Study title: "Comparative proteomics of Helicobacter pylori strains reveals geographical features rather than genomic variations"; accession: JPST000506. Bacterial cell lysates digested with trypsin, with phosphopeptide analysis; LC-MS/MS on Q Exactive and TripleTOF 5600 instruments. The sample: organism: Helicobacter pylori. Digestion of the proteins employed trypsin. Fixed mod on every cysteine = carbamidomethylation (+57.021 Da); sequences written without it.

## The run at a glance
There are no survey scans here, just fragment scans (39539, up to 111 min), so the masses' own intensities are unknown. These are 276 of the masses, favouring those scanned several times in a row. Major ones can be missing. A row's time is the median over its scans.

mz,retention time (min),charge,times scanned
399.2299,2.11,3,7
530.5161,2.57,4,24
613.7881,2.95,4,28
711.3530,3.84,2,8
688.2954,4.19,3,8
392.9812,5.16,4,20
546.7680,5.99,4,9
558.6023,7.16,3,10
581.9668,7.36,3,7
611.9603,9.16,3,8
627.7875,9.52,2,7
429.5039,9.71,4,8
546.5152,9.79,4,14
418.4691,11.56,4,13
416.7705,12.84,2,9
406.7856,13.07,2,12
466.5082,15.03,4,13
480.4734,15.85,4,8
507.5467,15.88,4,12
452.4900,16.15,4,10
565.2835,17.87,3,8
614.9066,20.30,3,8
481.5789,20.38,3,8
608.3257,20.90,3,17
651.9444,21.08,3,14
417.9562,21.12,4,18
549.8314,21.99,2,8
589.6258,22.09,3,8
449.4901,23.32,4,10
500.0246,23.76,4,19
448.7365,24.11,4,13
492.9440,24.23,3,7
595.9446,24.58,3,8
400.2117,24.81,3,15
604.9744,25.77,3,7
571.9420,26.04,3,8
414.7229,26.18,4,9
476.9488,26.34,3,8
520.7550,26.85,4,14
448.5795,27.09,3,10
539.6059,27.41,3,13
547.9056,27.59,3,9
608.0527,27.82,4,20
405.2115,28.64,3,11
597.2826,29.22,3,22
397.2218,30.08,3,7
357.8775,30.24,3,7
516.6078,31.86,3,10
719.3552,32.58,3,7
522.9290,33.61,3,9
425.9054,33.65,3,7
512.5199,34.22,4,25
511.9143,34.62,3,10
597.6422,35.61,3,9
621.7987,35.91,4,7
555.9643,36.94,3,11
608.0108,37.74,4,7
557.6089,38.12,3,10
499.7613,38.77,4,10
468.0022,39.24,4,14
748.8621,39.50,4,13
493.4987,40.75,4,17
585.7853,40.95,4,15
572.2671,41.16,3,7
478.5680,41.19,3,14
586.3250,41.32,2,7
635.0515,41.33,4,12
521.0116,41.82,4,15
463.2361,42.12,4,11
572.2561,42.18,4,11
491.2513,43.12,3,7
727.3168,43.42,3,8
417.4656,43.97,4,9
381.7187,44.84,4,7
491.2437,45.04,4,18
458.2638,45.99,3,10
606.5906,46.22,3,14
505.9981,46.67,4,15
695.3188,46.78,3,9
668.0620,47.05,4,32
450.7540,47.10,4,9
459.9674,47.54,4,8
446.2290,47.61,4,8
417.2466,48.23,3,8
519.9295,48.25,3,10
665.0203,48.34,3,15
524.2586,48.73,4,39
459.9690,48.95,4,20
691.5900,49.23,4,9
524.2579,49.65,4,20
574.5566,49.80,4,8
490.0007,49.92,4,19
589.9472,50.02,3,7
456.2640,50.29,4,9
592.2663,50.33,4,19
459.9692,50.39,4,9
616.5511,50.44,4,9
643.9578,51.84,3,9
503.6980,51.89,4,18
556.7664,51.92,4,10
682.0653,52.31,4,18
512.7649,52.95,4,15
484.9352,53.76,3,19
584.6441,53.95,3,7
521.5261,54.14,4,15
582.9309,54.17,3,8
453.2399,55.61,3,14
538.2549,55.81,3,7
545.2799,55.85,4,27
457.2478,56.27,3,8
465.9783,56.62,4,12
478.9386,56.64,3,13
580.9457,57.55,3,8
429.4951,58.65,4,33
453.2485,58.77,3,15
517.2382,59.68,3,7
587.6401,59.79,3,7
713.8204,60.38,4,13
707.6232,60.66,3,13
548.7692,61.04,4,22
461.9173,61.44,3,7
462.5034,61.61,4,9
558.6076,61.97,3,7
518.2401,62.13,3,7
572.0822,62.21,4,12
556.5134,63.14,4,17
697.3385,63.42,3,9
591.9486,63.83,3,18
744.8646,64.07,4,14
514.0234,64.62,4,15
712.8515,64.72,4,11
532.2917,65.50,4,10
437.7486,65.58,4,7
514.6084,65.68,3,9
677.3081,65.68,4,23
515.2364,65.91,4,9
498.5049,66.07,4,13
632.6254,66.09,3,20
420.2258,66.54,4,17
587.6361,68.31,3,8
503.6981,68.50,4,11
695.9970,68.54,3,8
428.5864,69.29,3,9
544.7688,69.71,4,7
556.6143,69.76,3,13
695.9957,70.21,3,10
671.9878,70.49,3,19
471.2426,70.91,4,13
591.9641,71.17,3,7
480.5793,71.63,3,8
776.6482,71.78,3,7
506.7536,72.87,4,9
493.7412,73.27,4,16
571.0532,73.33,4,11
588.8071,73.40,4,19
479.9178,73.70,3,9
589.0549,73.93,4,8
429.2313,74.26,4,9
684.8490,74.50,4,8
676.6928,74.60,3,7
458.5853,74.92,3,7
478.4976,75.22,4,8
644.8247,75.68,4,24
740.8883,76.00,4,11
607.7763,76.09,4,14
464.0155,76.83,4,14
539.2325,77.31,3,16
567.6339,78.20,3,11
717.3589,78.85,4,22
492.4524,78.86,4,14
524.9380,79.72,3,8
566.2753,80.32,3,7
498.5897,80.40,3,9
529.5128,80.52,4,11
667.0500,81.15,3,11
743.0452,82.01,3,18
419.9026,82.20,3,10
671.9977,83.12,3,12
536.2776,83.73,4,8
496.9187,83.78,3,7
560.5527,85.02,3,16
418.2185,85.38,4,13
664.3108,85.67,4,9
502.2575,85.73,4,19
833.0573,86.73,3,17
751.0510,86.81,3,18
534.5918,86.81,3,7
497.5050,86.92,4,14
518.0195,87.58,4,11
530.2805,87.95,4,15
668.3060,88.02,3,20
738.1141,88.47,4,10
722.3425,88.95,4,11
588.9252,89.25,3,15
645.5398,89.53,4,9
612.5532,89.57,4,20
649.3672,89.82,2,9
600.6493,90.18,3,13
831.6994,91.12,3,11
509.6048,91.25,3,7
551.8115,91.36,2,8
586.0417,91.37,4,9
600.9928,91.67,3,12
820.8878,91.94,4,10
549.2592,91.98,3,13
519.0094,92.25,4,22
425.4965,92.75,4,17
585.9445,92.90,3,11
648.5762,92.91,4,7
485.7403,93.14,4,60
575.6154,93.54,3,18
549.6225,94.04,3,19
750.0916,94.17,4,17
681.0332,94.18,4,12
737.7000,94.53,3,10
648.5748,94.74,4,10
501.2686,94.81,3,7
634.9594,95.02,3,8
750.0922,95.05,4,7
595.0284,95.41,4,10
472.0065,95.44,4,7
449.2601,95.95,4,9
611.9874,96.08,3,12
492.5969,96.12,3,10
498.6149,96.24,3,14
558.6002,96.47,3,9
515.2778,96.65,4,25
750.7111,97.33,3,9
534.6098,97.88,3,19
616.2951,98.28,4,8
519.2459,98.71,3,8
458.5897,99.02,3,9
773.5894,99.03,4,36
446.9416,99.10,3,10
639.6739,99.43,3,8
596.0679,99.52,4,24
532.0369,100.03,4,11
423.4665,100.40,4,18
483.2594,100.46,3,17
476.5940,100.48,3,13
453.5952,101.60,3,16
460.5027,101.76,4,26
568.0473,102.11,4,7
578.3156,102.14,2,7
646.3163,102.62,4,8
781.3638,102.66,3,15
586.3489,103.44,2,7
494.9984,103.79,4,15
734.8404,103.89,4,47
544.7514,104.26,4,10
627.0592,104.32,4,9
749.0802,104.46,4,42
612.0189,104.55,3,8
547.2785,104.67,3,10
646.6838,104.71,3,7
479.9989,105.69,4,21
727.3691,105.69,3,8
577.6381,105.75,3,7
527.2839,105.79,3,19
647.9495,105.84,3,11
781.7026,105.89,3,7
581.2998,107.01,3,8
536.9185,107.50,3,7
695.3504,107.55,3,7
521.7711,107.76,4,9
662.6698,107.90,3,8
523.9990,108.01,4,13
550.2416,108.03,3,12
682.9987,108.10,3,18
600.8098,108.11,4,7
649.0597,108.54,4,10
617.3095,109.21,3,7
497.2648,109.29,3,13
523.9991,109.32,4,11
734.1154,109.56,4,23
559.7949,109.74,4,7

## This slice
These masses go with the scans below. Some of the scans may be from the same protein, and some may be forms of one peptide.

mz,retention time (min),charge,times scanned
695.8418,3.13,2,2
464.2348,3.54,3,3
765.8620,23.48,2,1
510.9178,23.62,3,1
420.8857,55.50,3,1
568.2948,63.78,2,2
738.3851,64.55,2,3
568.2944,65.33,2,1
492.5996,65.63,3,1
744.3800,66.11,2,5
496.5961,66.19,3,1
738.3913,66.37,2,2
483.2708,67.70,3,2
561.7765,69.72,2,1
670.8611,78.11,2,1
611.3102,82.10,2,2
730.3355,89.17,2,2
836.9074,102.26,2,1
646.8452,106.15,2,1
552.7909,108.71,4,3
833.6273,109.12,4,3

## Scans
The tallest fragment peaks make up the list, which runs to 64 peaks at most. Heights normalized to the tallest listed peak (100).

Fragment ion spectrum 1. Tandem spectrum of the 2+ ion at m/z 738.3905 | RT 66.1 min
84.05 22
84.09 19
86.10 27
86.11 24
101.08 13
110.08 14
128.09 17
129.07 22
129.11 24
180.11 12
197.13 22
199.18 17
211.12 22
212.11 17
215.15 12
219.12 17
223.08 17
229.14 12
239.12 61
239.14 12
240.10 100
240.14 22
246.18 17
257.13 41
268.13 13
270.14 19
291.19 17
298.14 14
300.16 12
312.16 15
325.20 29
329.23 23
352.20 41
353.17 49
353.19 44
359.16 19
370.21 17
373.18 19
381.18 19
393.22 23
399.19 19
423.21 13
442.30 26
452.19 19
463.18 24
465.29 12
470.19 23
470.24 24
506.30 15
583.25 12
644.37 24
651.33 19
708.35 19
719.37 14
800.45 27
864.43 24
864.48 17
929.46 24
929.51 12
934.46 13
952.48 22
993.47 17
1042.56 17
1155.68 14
Rank 1: QQLIEGVSDLM[Oxidation]VK, probability 99%
Peak labels:
- 229.14: a2
- 239.12: b2-18
- 240.10: b2-17
- 246.18: y2
- 257.13: b2
- 352.20: b3-18
- 353.19: b3-17
- 359.16: GVSD internal
- 370.21: b3
- 393.22: y3
- 442.30: y4-64
- 463.18: SDLM[Oxidation] internal
- 465.29: b4-18
- 506.30: y4
- 644.37: y6-64
- 651.33: b6-18
- 708.35: y6
- 800.45: y8-64
- 864.43: y8
- 952.48: b9-18
- 993.47: y9
- 1042.56: y10-64

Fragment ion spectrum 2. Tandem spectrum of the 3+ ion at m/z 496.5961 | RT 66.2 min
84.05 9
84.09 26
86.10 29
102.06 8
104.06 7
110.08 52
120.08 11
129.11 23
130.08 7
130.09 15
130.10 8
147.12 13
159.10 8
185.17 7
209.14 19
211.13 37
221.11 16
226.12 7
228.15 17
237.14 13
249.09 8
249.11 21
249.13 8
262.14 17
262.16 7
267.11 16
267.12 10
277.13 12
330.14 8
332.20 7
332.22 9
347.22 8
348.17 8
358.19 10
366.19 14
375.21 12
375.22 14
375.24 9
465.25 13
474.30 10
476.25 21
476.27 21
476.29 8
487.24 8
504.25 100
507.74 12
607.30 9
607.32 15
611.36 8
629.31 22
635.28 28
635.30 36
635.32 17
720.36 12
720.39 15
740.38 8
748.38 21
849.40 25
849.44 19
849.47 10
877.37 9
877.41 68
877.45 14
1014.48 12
Rank 1: ARFEMIEHVLDK, probability 99%
Peak labels:
- 130.08: y1-17
- 228.15: b2
- 262.14: y2
- 347.22: a3
- 358.19: b3-17
- 366.19: b6-17^2+
- 375.21: b3
- 375.22: y3
- 465.25: HVLD internal
- 474.30: y4
- 476.27: a4
- 487.24: b4-17
- 504.25: b4
- 507.74: b8^2+
- 607.30: a5
- 611.36: y5
- 635.30: b5
- 720.39: a6
- 740.38: y6
- 748.38: b6
- 849.44: a7
- 877.41: b7
- 1014.48: b8

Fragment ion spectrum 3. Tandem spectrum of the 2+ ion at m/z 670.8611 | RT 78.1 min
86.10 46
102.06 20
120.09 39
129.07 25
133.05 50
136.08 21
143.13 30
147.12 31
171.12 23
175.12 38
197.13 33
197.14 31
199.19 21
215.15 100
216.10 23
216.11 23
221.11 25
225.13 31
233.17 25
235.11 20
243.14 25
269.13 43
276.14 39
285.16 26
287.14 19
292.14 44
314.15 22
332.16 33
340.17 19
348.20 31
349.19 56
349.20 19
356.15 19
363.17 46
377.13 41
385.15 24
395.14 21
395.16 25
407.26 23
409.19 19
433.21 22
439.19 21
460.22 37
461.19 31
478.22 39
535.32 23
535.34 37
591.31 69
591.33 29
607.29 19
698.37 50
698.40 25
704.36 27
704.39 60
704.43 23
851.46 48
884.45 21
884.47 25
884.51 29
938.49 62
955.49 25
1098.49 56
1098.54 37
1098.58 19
Rank 1: VANTASVYGAFLK, probability 90%
Peak labels:
- 171.12: b2
- 285.16: b3
- 407.26: y3
- 535.32: y5
- 698.40: y6
- 884.47: y8
- 938.49: y9-17
- 955.49: y9
Probable co-eluting peptide: EICSFILESSR [z=2] - b2 243.14, y3 349.19, y4 478.22, y5 591.31, y6 704.39, y7 851.46

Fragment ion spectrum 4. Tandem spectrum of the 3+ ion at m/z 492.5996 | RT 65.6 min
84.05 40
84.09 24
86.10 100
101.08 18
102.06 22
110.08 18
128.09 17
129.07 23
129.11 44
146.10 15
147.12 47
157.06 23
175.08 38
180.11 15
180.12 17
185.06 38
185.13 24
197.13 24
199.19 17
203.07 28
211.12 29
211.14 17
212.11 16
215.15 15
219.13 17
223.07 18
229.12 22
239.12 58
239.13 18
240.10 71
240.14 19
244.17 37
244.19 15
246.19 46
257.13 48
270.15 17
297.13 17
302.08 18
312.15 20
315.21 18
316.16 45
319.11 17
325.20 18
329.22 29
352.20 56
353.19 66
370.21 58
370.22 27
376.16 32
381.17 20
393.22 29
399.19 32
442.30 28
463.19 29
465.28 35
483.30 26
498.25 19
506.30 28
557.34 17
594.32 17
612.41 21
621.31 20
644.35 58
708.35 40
The same neutral mass as scan 1, at another charge and at about the same time. Recurring here: scan 1's b2, b3, y2, y3, y4 and y6.
Rank 1: QQLIEGVSDLM[Oxidation]VK, probability 99%
Peak labels:
- 229.12: a2
- 239.12: b2-18
- 240.10: b2-17
- 246.19: y2
- 257.13: b2
- 316.16: SDL internal
- 329.22: y3-64
- 352.20: b3-18
- 353.19: b3-17
- 370.21: b3
- 376.16: DLM[Oxidation] internal
- 393.22: y3
- 442.30: y4-64
- 463.19: SDLM[Oxidation] internal
- 465.28: b4-18
- 483.30: b4
- 506.30: y4
- 594.32: b5-18
- 621.31: y5
- 708.35: y6

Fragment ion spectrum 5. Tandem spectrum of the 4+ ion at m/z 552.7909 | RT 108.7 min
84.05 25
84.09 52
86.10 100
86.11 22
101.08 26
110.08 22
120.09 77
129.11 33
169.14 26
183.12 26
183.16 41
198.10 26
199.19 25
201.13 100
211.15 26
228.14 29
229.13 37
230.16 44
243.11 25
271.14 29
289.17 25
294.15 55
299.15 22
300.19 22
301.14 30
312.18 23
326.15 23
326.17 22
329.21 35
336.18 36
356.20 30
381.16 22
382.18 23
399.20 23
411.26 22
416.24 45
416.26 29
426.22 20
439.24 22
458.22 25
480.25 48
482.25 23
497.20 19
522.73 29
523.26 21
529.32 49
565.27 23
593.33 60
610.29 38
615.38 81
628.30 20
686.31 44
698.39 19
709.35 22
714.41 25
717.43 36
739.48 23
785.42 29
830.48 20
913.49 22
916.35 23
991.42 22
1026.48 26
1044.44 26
Rank 1: KGDFTHQTELFTPILSVM[Oxidation]K, probability 90%
Peak labels:
- 294.15: y2
- 301.14: b3
- 416.24: y4-64
- 458.22: b8^2+
- 480.25: y4
- 522.73: b9^2+
- 529.32: y5-64
- 593.33: y5
- 686.31: b6
- 1026.48: b9-18
- 1044.44: b9

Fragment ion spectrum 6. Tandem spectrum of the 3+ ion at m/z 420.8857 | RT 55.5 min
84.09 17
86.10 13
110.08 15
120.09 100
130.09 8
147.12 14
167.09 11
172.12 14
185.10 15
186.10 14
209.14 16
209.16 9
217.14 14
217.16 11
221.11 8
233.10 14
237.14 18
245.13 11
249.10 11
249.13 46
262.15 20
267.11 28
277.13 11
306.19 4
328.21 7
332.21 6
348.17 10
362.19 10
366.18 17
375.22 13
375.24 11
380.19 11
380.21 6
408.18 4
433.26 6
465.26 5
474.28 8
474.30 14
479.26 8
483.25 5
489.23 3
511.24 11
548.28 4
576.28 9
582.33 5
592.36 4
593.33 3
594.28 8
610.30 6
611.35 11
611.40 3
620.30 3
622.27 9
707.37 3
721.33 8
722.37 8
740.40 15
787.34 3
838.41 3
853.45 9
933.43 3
Compared with scan 2, the neutral mass is about 227.13 Da lighter. Recurring here: scan 2's y2, y3, y4 and y5. Moved by the same mass: that scan's b4 to 277.13 (b2 here), b8 to 787.34 (b6 here).
Rank 1: FEMIEHVLDK, probability 99%
Peak labels:
- 120.09: a1
- 130.09: y1-17
- 147.12: y1
- 249.13: a2
- 262.15: y2
- 277.13: b2
- 306.19: y5^2+
- 348.17: EHV-18 internal
- 362.19: y6-17^2+
- 366.18: EHV internal
- 375.22: y3
- 474.30: y4
- 479.26: IEHV internal
- 511.24: MIEH internal
- 548.28: y9-18^2+
- 593.33: y5-18
- 611.35: y5
- 722.37: y6-18
- 740.40: y6
- 787.34: b6
- 853.45: y7

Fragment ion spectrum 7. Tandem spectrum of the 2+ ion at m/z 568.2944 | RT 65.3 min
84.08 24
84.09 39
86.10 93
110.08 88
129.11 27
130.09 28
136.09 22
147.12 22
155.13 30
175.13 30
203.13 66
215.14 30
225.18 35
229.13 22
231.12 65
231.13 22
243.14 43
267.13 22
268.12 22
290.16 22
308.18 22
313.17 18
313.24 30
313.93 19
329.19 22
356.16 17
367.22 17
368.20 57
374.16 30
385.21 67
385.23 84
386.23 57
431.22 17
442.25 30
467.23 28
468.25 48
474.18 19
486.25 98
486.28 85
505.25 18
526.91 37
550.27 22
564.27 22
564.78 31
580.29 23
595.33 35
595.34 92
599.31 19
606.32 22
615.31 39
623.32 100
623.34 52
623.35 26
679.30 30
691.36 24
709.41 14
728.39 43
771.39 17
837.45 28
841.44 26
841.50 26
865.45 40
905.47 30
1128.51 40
Rank 1: VMLIELM[Oxidation]DR, probability 90%
Peak labels:
- 231.12: b2
- 267.13: y4-17^2+
- 290.16: y2
- 550.27: y4
- 615.31: y5-64
- 679.30: y5
- 728.39: y6-64
- 905.47: y7

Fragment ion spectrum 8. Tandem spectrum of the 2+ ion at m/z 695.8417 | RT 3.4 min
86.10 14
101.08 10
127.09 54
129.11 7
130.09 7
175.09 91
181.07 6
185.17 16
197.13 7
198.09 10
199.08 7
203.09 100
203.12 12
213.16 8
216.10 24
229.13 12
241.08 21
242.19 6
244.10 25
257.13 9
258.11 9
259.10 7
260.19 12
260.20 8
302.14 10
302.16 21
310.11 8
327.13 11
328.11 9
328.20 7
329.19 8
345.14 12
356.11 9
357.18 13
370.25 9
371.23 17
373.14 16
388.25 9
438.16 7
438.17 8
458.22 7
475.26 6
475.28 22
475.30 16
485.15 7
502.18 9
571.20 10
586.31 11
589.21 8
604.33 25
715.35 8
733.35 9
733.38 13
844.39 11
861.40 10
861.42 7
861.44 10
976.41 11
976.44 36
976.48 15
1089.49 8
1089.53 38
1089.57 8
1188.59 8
Rank 1: AMVLDQEESQLK, probability 99%
Peak labels:
- 175.09: a2
- 203.09: b2
- 258.11: QE internal
- 260.19: y2
- 302.16: b3
- 357.18: LDQ internal
- 370.25: y3-18
- 371.23: y3-17
- 373.14: DQE internal
- 388.25: y3
- 458.22: ESQL internal
- 475.28: y4
- 502.18: DQEE internal
- 586.31: y5-18
- 604.33: y5
- 715.35: y6-18
- 733.38: y6
- 844.39: y7-17
- 861.42: y7
- 976.44: y8
- 1089.53: y9
- 1188.59: y10

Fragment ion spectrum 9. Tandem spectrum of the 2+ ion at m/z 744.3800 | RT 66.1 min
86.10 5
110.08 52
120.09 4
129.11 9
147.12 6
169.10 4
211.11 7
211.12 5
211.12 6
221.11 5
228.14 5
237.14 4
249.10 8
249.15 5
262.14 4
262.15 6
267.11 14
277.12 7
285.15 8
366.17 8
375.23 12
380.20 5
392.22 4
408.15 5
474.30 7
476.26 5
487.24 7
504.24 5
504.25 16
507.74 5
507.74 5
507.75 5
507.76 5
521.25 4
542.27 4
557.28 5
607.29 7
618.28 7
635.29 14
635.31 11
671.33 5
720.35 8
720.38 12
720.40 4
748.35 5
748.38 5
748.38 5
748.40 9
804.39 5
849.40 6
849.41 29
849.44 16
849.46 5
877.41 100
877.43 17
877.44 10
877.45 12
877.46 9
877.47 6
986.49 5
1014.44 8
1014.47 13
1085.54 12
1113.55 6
Same neutral mass as scan 2, at another charge and at about the same time. Shared peaks include that scan's b4, b5, b6, b8, b8^2+, y2, y3 and y4.
Rank 1: ARFEMIEHVLDK, probability 99%
Peak labels:
- 211.12: b2-17
- 228.14: b2
- 262.14: y2
- 366.17: b6-17^2+
- 375.23: y3
- 380.20: IEH internal
- 408.15: FEM internal
- 474.30: y4
- 476.26: a4
- 487.24: b4-17
- 504.25: b4
- 507.74: b8^2+
- 557.28: b9^2+
- 618.28: b5-17
- 635.29: b5
- 671.33: b11^2+
- 720.38: a6
- 748.38: b6
- 877.43: b7
- 986.49: a8
- 1014.47: b8
- 1085.54: a9
- 1113.55: b9

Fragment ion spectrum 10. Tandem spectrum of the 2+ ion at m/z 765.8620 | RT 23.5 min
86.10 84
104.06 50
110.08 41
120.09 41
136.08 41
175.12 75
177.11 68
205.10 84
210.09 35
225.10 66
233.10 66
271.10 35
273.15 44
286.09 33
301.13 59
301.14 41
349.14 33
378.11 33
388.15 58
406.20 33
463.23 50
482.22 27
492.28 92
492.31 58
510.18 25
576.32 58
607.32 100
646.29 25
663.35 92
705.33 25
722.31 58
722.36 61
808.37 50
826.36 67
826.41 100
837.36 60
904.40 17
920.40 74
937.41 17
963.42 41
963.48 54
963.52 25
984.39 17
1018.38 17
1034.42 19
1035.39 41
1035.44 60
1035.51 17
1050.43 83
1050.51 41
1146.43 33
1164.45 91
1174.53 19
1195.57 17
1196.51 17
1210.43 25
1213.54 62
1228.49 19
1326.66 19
Rank 1: GFIYSHYSLGGSSR, probability 99%
Peak labels:
- 175.12: y1
- 177.11: a2
- 205.10: b2
- 406.20: y4
- 463.23: y5
- 482.22: y9^2+
- 576.32: y6
- 646.29: y7-17
- 663.35: y7
- 705.33: b6
- 808.37: y8-18
- 826.41: y8
- 937.41: b8-18
- 963.48: y9
- 1050.51: y10
- 1195.57: y11-18
- 1196.51: y11-17
- 1213.54: y11
- 1326.66: y12

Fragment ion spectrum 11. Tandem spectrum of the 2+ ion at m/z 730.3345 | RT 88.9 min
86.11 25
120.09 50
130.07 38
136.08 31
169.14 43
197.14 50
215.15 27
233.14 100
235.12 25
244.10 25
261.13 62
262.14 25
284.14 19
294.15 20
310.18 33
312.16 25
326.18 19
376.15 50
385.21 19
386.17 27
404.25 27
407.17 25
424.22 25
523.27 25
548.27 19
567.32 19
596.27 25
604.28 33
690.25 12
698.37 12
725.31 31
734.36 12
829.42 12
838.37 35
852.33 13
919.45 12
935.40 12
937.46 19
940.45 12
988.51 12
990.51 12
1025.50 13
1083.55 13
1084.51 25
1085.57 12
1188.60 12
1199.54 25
Rank 1: M[Oxidation]LDFVLEGDNYK, probability 99%
Peak labels:
- 233.14: a2
- 261.13: b2
- 262.14: b2 13C
- 310.18: y2
- 376.15: b3
- 424.22: y3
- 596.27: y5
- 604.28: b5-18
- 725.31: y6
- 838.37: y7
- 919.45: y8-18
- 937.46: y8
- 1084.51: y9
- 1199.54: y10

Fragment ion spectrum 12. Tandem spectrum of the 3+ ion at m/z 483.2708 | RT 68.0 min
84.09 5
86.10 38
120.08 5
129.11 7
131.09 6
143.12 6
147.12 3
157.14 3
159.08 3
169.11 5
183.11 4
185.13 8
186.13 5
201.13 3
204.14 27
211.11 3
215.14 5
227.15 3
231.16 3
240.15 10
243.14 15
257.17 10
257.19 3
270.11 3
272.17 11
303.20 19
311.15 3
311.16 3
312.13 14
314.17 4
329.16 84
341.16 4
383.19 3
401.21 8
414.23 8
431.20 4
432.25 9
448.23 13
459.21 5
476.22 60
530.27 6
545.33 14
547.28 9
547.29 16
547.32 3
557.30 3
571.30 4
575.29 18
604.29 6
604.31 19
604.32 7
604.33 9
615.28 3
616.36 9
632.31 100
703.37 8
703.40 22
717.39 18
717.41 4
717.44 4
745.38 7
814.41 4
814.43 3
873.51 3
Rank 1: RGDFVGISALEVGK, probability 99%
Peak labels:
- 129.11: a1
- 147.12: y1
- 159.08: SA internal
- 183.11: IS-18 internal
- 185.13: AL internal
- 186.13: y2-18
- 201.13: IS internal
- 204.14: y2
- 215.14: LE-28 internal
- 243.14: LE internal
- 303.20: y3
- 311.15: b3-18
- 312.13: b3-17
- 314.17: ALE internal
- 329.16: b3
- 401.21: SALE internal
- 414.23: y4-18
- 432.25: y4
- 448.23: a4
- 459.21: b4-17
- 476.22: b4
- 545.33: y5
- 547.29: a5
- 557.30: b5-18
- 575.29: b5
- 604.32: a6
- 615.28: b6-17
- 616.36: y6
- 632.31: b6
- 703.40: y7
- 717.41: a7
- 745.38: b7
- 814.41: b8-18
- 873.51: y9

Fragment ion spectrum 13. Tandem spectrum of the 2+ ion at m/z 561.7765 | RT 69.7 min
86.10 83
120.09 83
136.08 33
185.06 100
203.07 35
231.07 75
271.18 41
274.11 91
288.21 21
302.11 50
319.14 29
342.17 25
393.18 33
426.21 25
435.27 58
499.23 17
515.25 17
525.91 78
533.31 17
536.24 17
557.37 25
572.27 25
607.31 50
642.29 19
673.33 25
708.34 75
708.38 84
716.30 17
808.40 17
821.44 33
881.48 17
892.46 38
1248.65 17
Rank 1: DDAITGDFLR, probability 99%
Peak labels:
- 203.07: a2
- 231.07: b2
- 271.18: y2-17
- 274.11: a3
- 288.21: y2
- 302.11: b3
- 435.27: y3
- 607.31: y5
- 708.38: y6
- 821.44: y7
- 892.46: y8

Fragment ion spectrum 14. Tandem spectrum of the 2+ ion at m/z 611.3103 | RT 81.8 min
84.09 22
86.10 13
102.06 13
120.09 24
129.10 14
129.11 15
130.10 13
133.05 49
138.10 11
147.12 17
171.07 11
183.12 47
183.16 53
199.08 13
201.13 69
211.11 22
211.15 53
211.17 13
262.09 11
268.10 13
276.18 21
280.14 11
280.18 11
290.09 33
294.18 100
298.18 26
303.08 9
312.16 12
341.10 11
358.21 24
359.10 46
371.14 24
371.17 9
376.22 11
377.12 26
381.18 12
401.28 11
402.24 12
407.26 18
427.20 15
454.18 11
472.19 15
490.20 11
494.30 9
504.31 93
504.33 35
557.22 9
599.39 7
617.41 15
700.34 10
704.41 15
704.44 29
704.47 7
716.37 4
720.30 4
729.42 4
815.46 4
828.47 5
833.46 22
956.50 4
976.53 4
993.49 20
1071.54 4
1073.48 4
Rank 1: EVCESLPLFK, probability 99%
Peak labels:
- 129.10: y1-18
- 201.13: a2
- 211.11: b2-18
- 294.18: y2
- 371.14: b3-18
- 407.26: y3
- 490.20: CESL internal
- 504.31: y4
- 617.41: y5
- 704.44: y6
- 815.46: y7-18
- 833.46: y7
- 993.49: y8

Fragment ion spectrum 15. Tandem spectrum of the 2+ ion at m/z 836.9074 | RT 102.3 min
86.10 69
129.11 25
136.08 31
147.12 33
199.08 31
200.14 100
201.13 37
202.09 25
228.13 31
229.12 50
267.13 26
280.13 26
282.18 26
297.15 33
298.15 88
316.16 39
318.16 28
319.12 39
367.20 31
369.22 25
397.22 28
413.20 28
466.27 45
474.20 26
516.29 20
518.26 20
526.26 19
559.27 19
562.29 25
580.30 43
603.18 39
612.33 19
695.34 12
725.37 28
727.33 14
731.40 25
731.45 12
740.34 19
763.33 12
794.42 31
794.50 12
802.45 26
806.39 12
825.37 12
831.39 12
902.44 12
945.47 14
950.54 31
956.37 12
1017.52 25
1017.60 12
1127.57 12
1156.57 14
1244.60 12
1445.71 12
Rank 1: NISNMYGVTLNVGYK, probability 99%
Peak labels:
- 129.11: y1-18
- 147.12: y1
- 200.14: a2
- 228.13: b2
- 297.15: b3-18
- 367.20: y3
- 466.27: y4
- 580.30: y5
- 763.33: b7-17
- 794.42: y7
- 950.54: y9
- 1244.60: y11
- 1445.71: y13

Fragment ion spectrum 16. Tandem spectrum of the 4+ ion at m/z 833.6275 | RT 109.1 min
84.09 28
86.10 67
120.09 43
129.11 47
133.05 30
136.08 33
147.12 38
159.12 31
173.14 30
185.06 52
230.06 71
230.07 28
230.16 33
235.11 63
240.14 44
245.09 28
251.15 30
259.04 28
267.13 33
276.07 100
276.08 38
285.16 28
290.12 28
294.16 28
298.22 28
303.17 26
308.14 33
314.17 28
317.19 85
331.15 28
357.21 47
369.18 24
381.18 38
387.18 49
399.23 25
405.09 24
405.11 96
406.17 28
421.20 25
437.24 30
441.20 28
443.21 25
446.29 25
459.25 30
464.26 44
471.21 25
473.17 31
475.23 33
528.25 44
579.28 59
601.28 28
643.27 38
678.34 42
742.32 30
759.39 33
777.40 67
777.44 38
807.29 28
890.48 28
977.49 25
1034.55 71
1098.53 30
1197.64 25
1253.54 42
Rank 1: not identified

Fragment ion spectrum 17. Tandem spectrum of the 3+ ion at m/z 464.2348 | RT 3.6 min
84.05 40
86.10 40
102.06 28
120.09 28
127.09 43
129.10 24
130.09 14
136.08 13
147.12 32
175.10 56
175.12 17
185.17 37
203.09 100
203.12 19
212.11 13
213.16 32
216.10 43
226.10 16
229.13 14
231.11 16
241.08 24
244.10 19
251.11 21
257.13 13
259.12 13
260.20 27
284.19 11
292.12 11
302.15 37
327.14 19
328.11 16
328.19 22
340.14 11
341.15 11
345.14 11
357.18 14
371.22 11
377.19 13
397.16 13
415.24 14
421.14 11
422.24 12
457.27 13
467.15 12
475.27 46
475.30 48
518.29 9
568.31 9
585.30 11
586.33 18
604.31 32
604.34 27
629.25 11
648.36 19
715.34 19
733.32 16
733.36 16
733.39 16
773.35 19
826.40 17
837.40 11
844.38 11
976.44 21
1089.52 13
The same neutral mass as scan 8, at another charge and at about the same time. The peaks in common include scan 8's b2, b3, y5, y6, y8 and y9.
Rank 1: AMVLDQEESQLK, probability 99%
Peak labels:
- 102.06: Imm-E
- 129.10: y1-18
- 130.09: y1-17
- 147.12: y1
- 175.10: a2
- 203.09: b2
- 260.20: y2
- 302.15: b3
- 327.14: ESQ-18 internal
- 328.19: VLD internal
- 345.14: ESQ internal
- 357.18: LDQ internal
- 371.22: y3-17
- 415.24: b4
- 457.27: y4-18
- 475.30: y4
- 586.33: y5-18
- 604.34: y5
- 715.34: y6-18
- 733.36: y6
- 844.38: y7-17
- 976.44: y8
- 1089.52: y9

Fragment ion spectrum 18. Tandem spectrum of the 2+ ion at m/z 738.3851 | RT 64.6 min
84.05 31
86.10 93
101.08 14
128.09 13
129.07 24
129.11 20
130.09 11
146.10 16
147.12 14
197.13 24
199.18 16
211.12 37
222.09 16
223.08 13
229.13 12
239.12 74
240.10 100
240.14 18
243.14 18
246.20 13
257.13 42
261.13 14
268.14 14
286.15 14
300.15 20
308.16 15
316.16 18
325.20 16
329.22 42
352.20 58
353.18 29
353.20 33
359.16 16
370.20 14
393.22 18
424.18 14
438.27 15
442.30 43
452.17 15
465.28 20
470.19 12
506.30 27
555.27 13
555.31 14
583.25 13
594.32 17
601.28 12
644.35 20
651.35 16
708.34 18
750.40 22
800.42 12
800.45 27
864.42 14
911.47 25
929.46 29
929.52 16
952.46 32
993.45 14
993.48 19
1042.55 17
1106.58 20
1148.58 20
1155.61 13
The same precursor as scan 1, but 2 min earlier. The peaks in common include that scan's b2, b3, y3, y4, y6, y8 and y9.
Rank 1: QQLIEGVSDLM[Oxidation]VK, probability 99%
Peak labels:
- 229.13: a2
- 239.12: b2-18
- 240.10: b2-17
- 257.13: b2
- 300.15: IEG internal
- 352.20: b3-18
- 353.18: b3-17
- 370.20: b3
- 393.22: y3
- 442.30: y4-64
- 465.28: b4-18
- 506.30: y4
- 594.32: b5-18
- 644.35: y6-64
- 651.35: b6-18
- 708.34: y6
- 750.40: b7-18
- 800.45: y8-64
- 864.42: y8
- 952.46: b9-18
- 993.48: y9
- 1106.58: y10

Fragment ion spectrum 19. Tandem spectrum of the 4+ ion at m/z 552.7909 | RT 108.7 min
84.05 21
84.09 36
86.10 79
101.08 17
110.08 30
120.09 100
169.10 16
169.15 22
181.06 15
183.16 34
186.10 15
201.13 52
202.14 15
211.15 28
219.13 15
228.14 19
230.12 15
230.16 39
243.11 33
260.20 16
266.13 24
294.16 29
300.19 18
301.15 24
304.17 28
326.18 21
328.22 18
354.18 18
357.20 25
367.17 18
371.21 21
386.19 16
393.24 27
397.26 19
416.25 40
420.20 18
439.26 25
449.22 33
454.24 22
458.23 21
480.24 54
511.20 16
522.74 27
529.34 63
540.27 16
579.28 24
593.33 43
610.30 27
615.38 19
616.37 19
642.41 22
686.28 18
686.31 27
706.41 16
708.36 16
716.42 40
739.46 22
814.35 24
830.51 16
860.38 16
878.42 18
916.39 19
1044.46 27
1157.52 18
The same precursor as scan 5 and at about the same time. Recurring here: scan 5's b3, b6, b8^2+, b9^2+, y2, y4 and y5.
Rank 1: KGDFTHQTELFTPILSVM[Oxidation]K, probability 99%
Peak labels:
- 169.10: b2-17
- 266.13: b5-18^2+
- 294.16: y2
- 300.19: LSV internal
- 301.15: b3
- 367.17: THQ internal
- 393.24: y7-18^2+
- 416.25: y4-64
- 449.22: b8-18^2+
- 458.23: b8^2+
- 480.24: y4
- 522.74: b9^2+
- 579.28: b10^2+
- 593.33: y5
- 642.41: y6-64
- 686.31: b6
- 706.41: y6
- 739.46: y7-64
- 814.35: b7
- 1044.46: b9
- 1157.52: b10

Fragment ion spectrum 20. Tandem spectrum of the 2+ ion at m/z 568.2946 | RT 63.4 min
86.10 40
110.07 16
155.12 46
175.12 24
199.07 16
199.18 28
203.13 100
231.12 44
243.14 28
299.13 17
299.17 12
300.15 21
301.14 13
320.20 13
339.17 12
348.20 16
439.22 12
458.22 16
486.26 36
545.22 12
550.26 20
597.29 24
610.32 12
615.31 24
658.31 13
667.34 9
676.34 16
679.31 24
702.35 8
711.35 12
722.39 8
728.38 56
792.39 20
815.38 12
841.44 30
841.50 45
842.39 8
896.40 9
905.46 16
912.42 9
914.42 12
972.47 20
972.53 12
Same precursor as scan 7, but 2 min earlier. The peaks in common include scan 7's b2, y4, y5 and y7.
Rank 1: VMLIELM[Oxidation]DR, probability 99%
Peak labels:
- 175.12: y1
- 203.13: a2
- 231.12: b2
- 486.26: y4-64
- 550.26: y4
- 615.31: y5-64
- 679.31: y5
- 792.39: y6
- 905.46: y7
- 972.53: y8-64

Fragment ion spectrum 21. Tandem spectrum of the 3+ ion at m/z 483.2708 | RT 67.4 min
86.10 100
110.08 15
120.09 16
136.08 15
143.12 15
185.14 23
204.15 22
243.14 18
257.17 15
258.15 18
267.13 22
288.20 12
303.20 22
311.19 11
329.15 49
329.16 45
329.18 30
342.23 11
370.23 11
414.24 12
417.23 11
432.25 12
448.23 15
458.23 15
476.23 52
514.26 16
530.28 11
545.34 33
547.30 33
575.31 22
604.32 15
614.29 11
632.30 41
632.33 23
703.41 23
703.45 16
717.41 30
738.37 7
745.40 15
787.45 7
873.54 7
The same precursor as scan 12. Recurring here: scan 12's b3, b4, b6, b7, y3, y4, y5 and y7.
Rank 1: RGDFVGISALEVGK, probability 99%
Peak labels:
- 258.15: GIS internal
- 303.20: y3
- 329.15: b3
- 414.24: y4-18
- 432.25: y4
- 448.23: a4
- 458.23: b4-18
- 476.23: b4
- 545.34: y5
- 547.30: a5
- 575.31: b5
- 604.32: a6
- 614.29: b6-18
- 632.30: b6
- 703.41: y7
- 717.41: a7
- 745.40: b7
- 873.54: y9

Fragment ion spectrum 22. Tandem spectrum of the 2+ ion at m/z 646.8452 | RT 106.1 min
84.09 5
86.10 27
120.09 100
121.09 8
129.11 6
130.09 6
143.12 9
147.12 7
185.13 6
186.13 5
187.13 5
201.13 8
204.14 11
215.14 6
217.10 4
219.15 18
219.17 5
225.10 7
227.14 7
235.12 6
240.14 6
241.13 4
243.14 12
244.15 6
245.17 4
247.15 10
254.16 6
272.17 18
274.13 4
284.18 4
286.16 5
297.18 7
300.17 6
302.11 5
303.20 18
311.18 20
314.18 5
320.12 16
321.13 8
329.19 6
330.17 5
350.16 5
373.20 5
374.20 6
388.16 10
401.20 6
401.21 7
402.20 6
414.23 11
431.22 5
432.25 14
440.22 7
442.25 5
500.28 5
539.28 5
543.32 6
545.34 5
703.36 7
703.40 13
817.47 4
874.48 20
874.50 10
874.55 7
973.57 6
Rank 1: GDFVGISALEVGK isolated at M+1, probability 99%
Peak labels:
- 129.11: y1-18
- 204.14: y2
- 302.11: b3-18
- 303.20: y3
- 320.12: b3
- 414.23: y4-18
- 432.25: y4
- 545.34: y5
- 703.40: y7

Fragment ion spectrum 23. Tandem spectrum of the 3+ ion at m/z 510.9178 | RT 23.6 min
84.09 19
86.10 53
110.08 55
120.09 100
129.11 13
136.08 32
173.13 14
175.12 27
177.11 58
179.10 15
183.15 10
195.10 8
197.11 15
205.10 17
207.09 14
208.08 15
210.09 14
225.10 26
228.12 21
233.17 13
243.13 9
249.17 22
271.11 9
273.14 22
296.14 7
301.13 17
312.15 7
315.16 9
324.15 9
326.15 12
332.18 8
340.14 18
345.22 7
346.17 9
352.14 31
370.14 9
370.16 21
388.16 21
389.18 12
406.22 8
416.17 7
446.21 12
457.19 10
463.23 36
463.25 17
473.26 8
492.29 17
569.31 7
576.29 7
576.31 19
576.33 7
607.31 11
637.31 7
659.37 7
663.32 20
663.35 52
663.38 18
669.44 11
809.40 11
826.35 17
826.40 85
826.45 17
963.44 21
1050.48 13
The same neutral mass as scan 10, in a different charge state and at about the same time. The peaks in common include scan 10's b2, y1, y5, y6, y7 and y8.
Rank 1: GFIYSHYSLGGSSR, probability 99%
Peak labels:
- 175.12: y1
- 177.11: a2
- 195.10: y4-17^2+
- 205.10: b2
- 332.18: y7^2+
- 388.16: YSH internal
- 389.18: y4-17
- 406.22: y4
- 446.21: y5-17
- 463.23: y5
- 576.31: y6
- 663.35: y7
- 809.40: y8-17
- 826.40: y8
- 963.44: y9
- 1050.48: y10

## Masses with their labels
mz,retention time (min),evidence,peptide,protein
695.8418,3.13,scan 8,AMVLDQEESQLK,L-glutamate gamma-semialdehyde dehydrogenase (A0A6F8ESG6)
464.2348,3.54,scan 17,AMVLDQEESQLK,L-glutamate gamma-semialdehyde dehydrogenase (A0A6F8ESG6)
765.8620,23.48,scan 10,GFIYSHYSLGGSSR,hpyIM
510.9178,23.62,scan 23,GFIYSHYSLGGSSR,hpyIM
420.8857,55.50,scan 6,FEMIEHVLDK,L-glutamate gamma-semialdehyde dehydrogenase (A0A6F8ESG6)
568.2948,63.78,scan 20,VMLIELM[Oxidation]DR,L-glutamate gamma-semialdehyde dehydrogenase (A0A6F8ESG6)
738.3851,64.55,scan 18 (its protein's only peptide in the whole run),QQLIEGVSDLM[Oxidation]VK,HP_0924 (or a close relative) (rests on one peptide)
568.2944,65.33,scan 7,VMLIELM[Oxidation]DR,L-glutamate gamma-semialdehyde dehydrogenase (A0A6F8ESG6)
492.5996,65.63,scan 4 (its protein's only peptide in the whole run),QQLIEGVSDLM[Oxidation]VK,HP_0924 (or a close relative) (rests on one peptide)
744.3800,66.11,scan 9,ARFEMIEHVLDK,L-glutamate gamma-semialdehyde dehydrogenase (A0A6F8ESG6)
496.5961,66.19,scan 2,ARFEMIEHVLDK,L-glutamate gamma-semialdehyde dehydrogenase (A0A6F8ESG6)
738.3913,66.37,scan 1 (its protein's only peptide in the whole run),QQLIEGVSDLM[Oxidation]VK,HP_0924 (or a close relative) (rests on one peptide)
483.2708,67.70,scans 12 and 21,RGDFVGISALEVGK,L-glutamate gamma-semialdehyde dehydrogenase (A0A6F8ESG6)
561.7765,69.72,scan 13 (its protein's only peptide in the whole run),DDAITGDFLR,Flagellar biosynthesis protein FlgG (A0A2A6TTK1) (rests on one peptide)
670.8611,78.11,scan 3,VANTASVYGAFLK,hpyIM
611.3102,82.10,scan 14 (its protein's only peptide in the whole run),EVCESLPLFK,Phosphoserine phosphatase (A0A1A9HA92) (rests on one peptide)
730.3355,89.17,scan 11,M[Oxidation]LDFVLEGDNYK,L-glutamate gamma-semialdehyde dehydrogenase (A0A6F8ESG6)
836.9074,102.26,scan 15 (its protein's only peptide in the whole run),NISNMYGVTLNVGYK,hopJ (rests on one peptide)
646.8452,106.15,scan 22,GDFVGISALEVGK isolated at M+1,L-glutamate gamma-semialdehyde dehydrogenase (A0A6F8ESG6)
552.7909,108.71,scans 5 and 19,KGDFTHQTELFTPILSVM[Oxidation]K,a variant or close relative of L-glutamate gamma-semialdehyde dehydrogenase (A0A6F8ESG6)
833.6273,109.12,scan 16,unassigned,-

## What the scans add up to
- Scans 2, 5, 6, 7, 8, 9, 11, 12, 17, 19, 20, 21 and 22: 8 peptides of L-glutamate gamma-semialdehyde dehydrogenase (A0A6F8ESG6) or of its close relatives.
- Scans 3, 10 and 23: 2 peptides of site-specific DNA-methyltransferase (adenine-specific) (hpyIM, Q9APS1). These scans cover residues 117-130 and 176-188 of its 353 residues.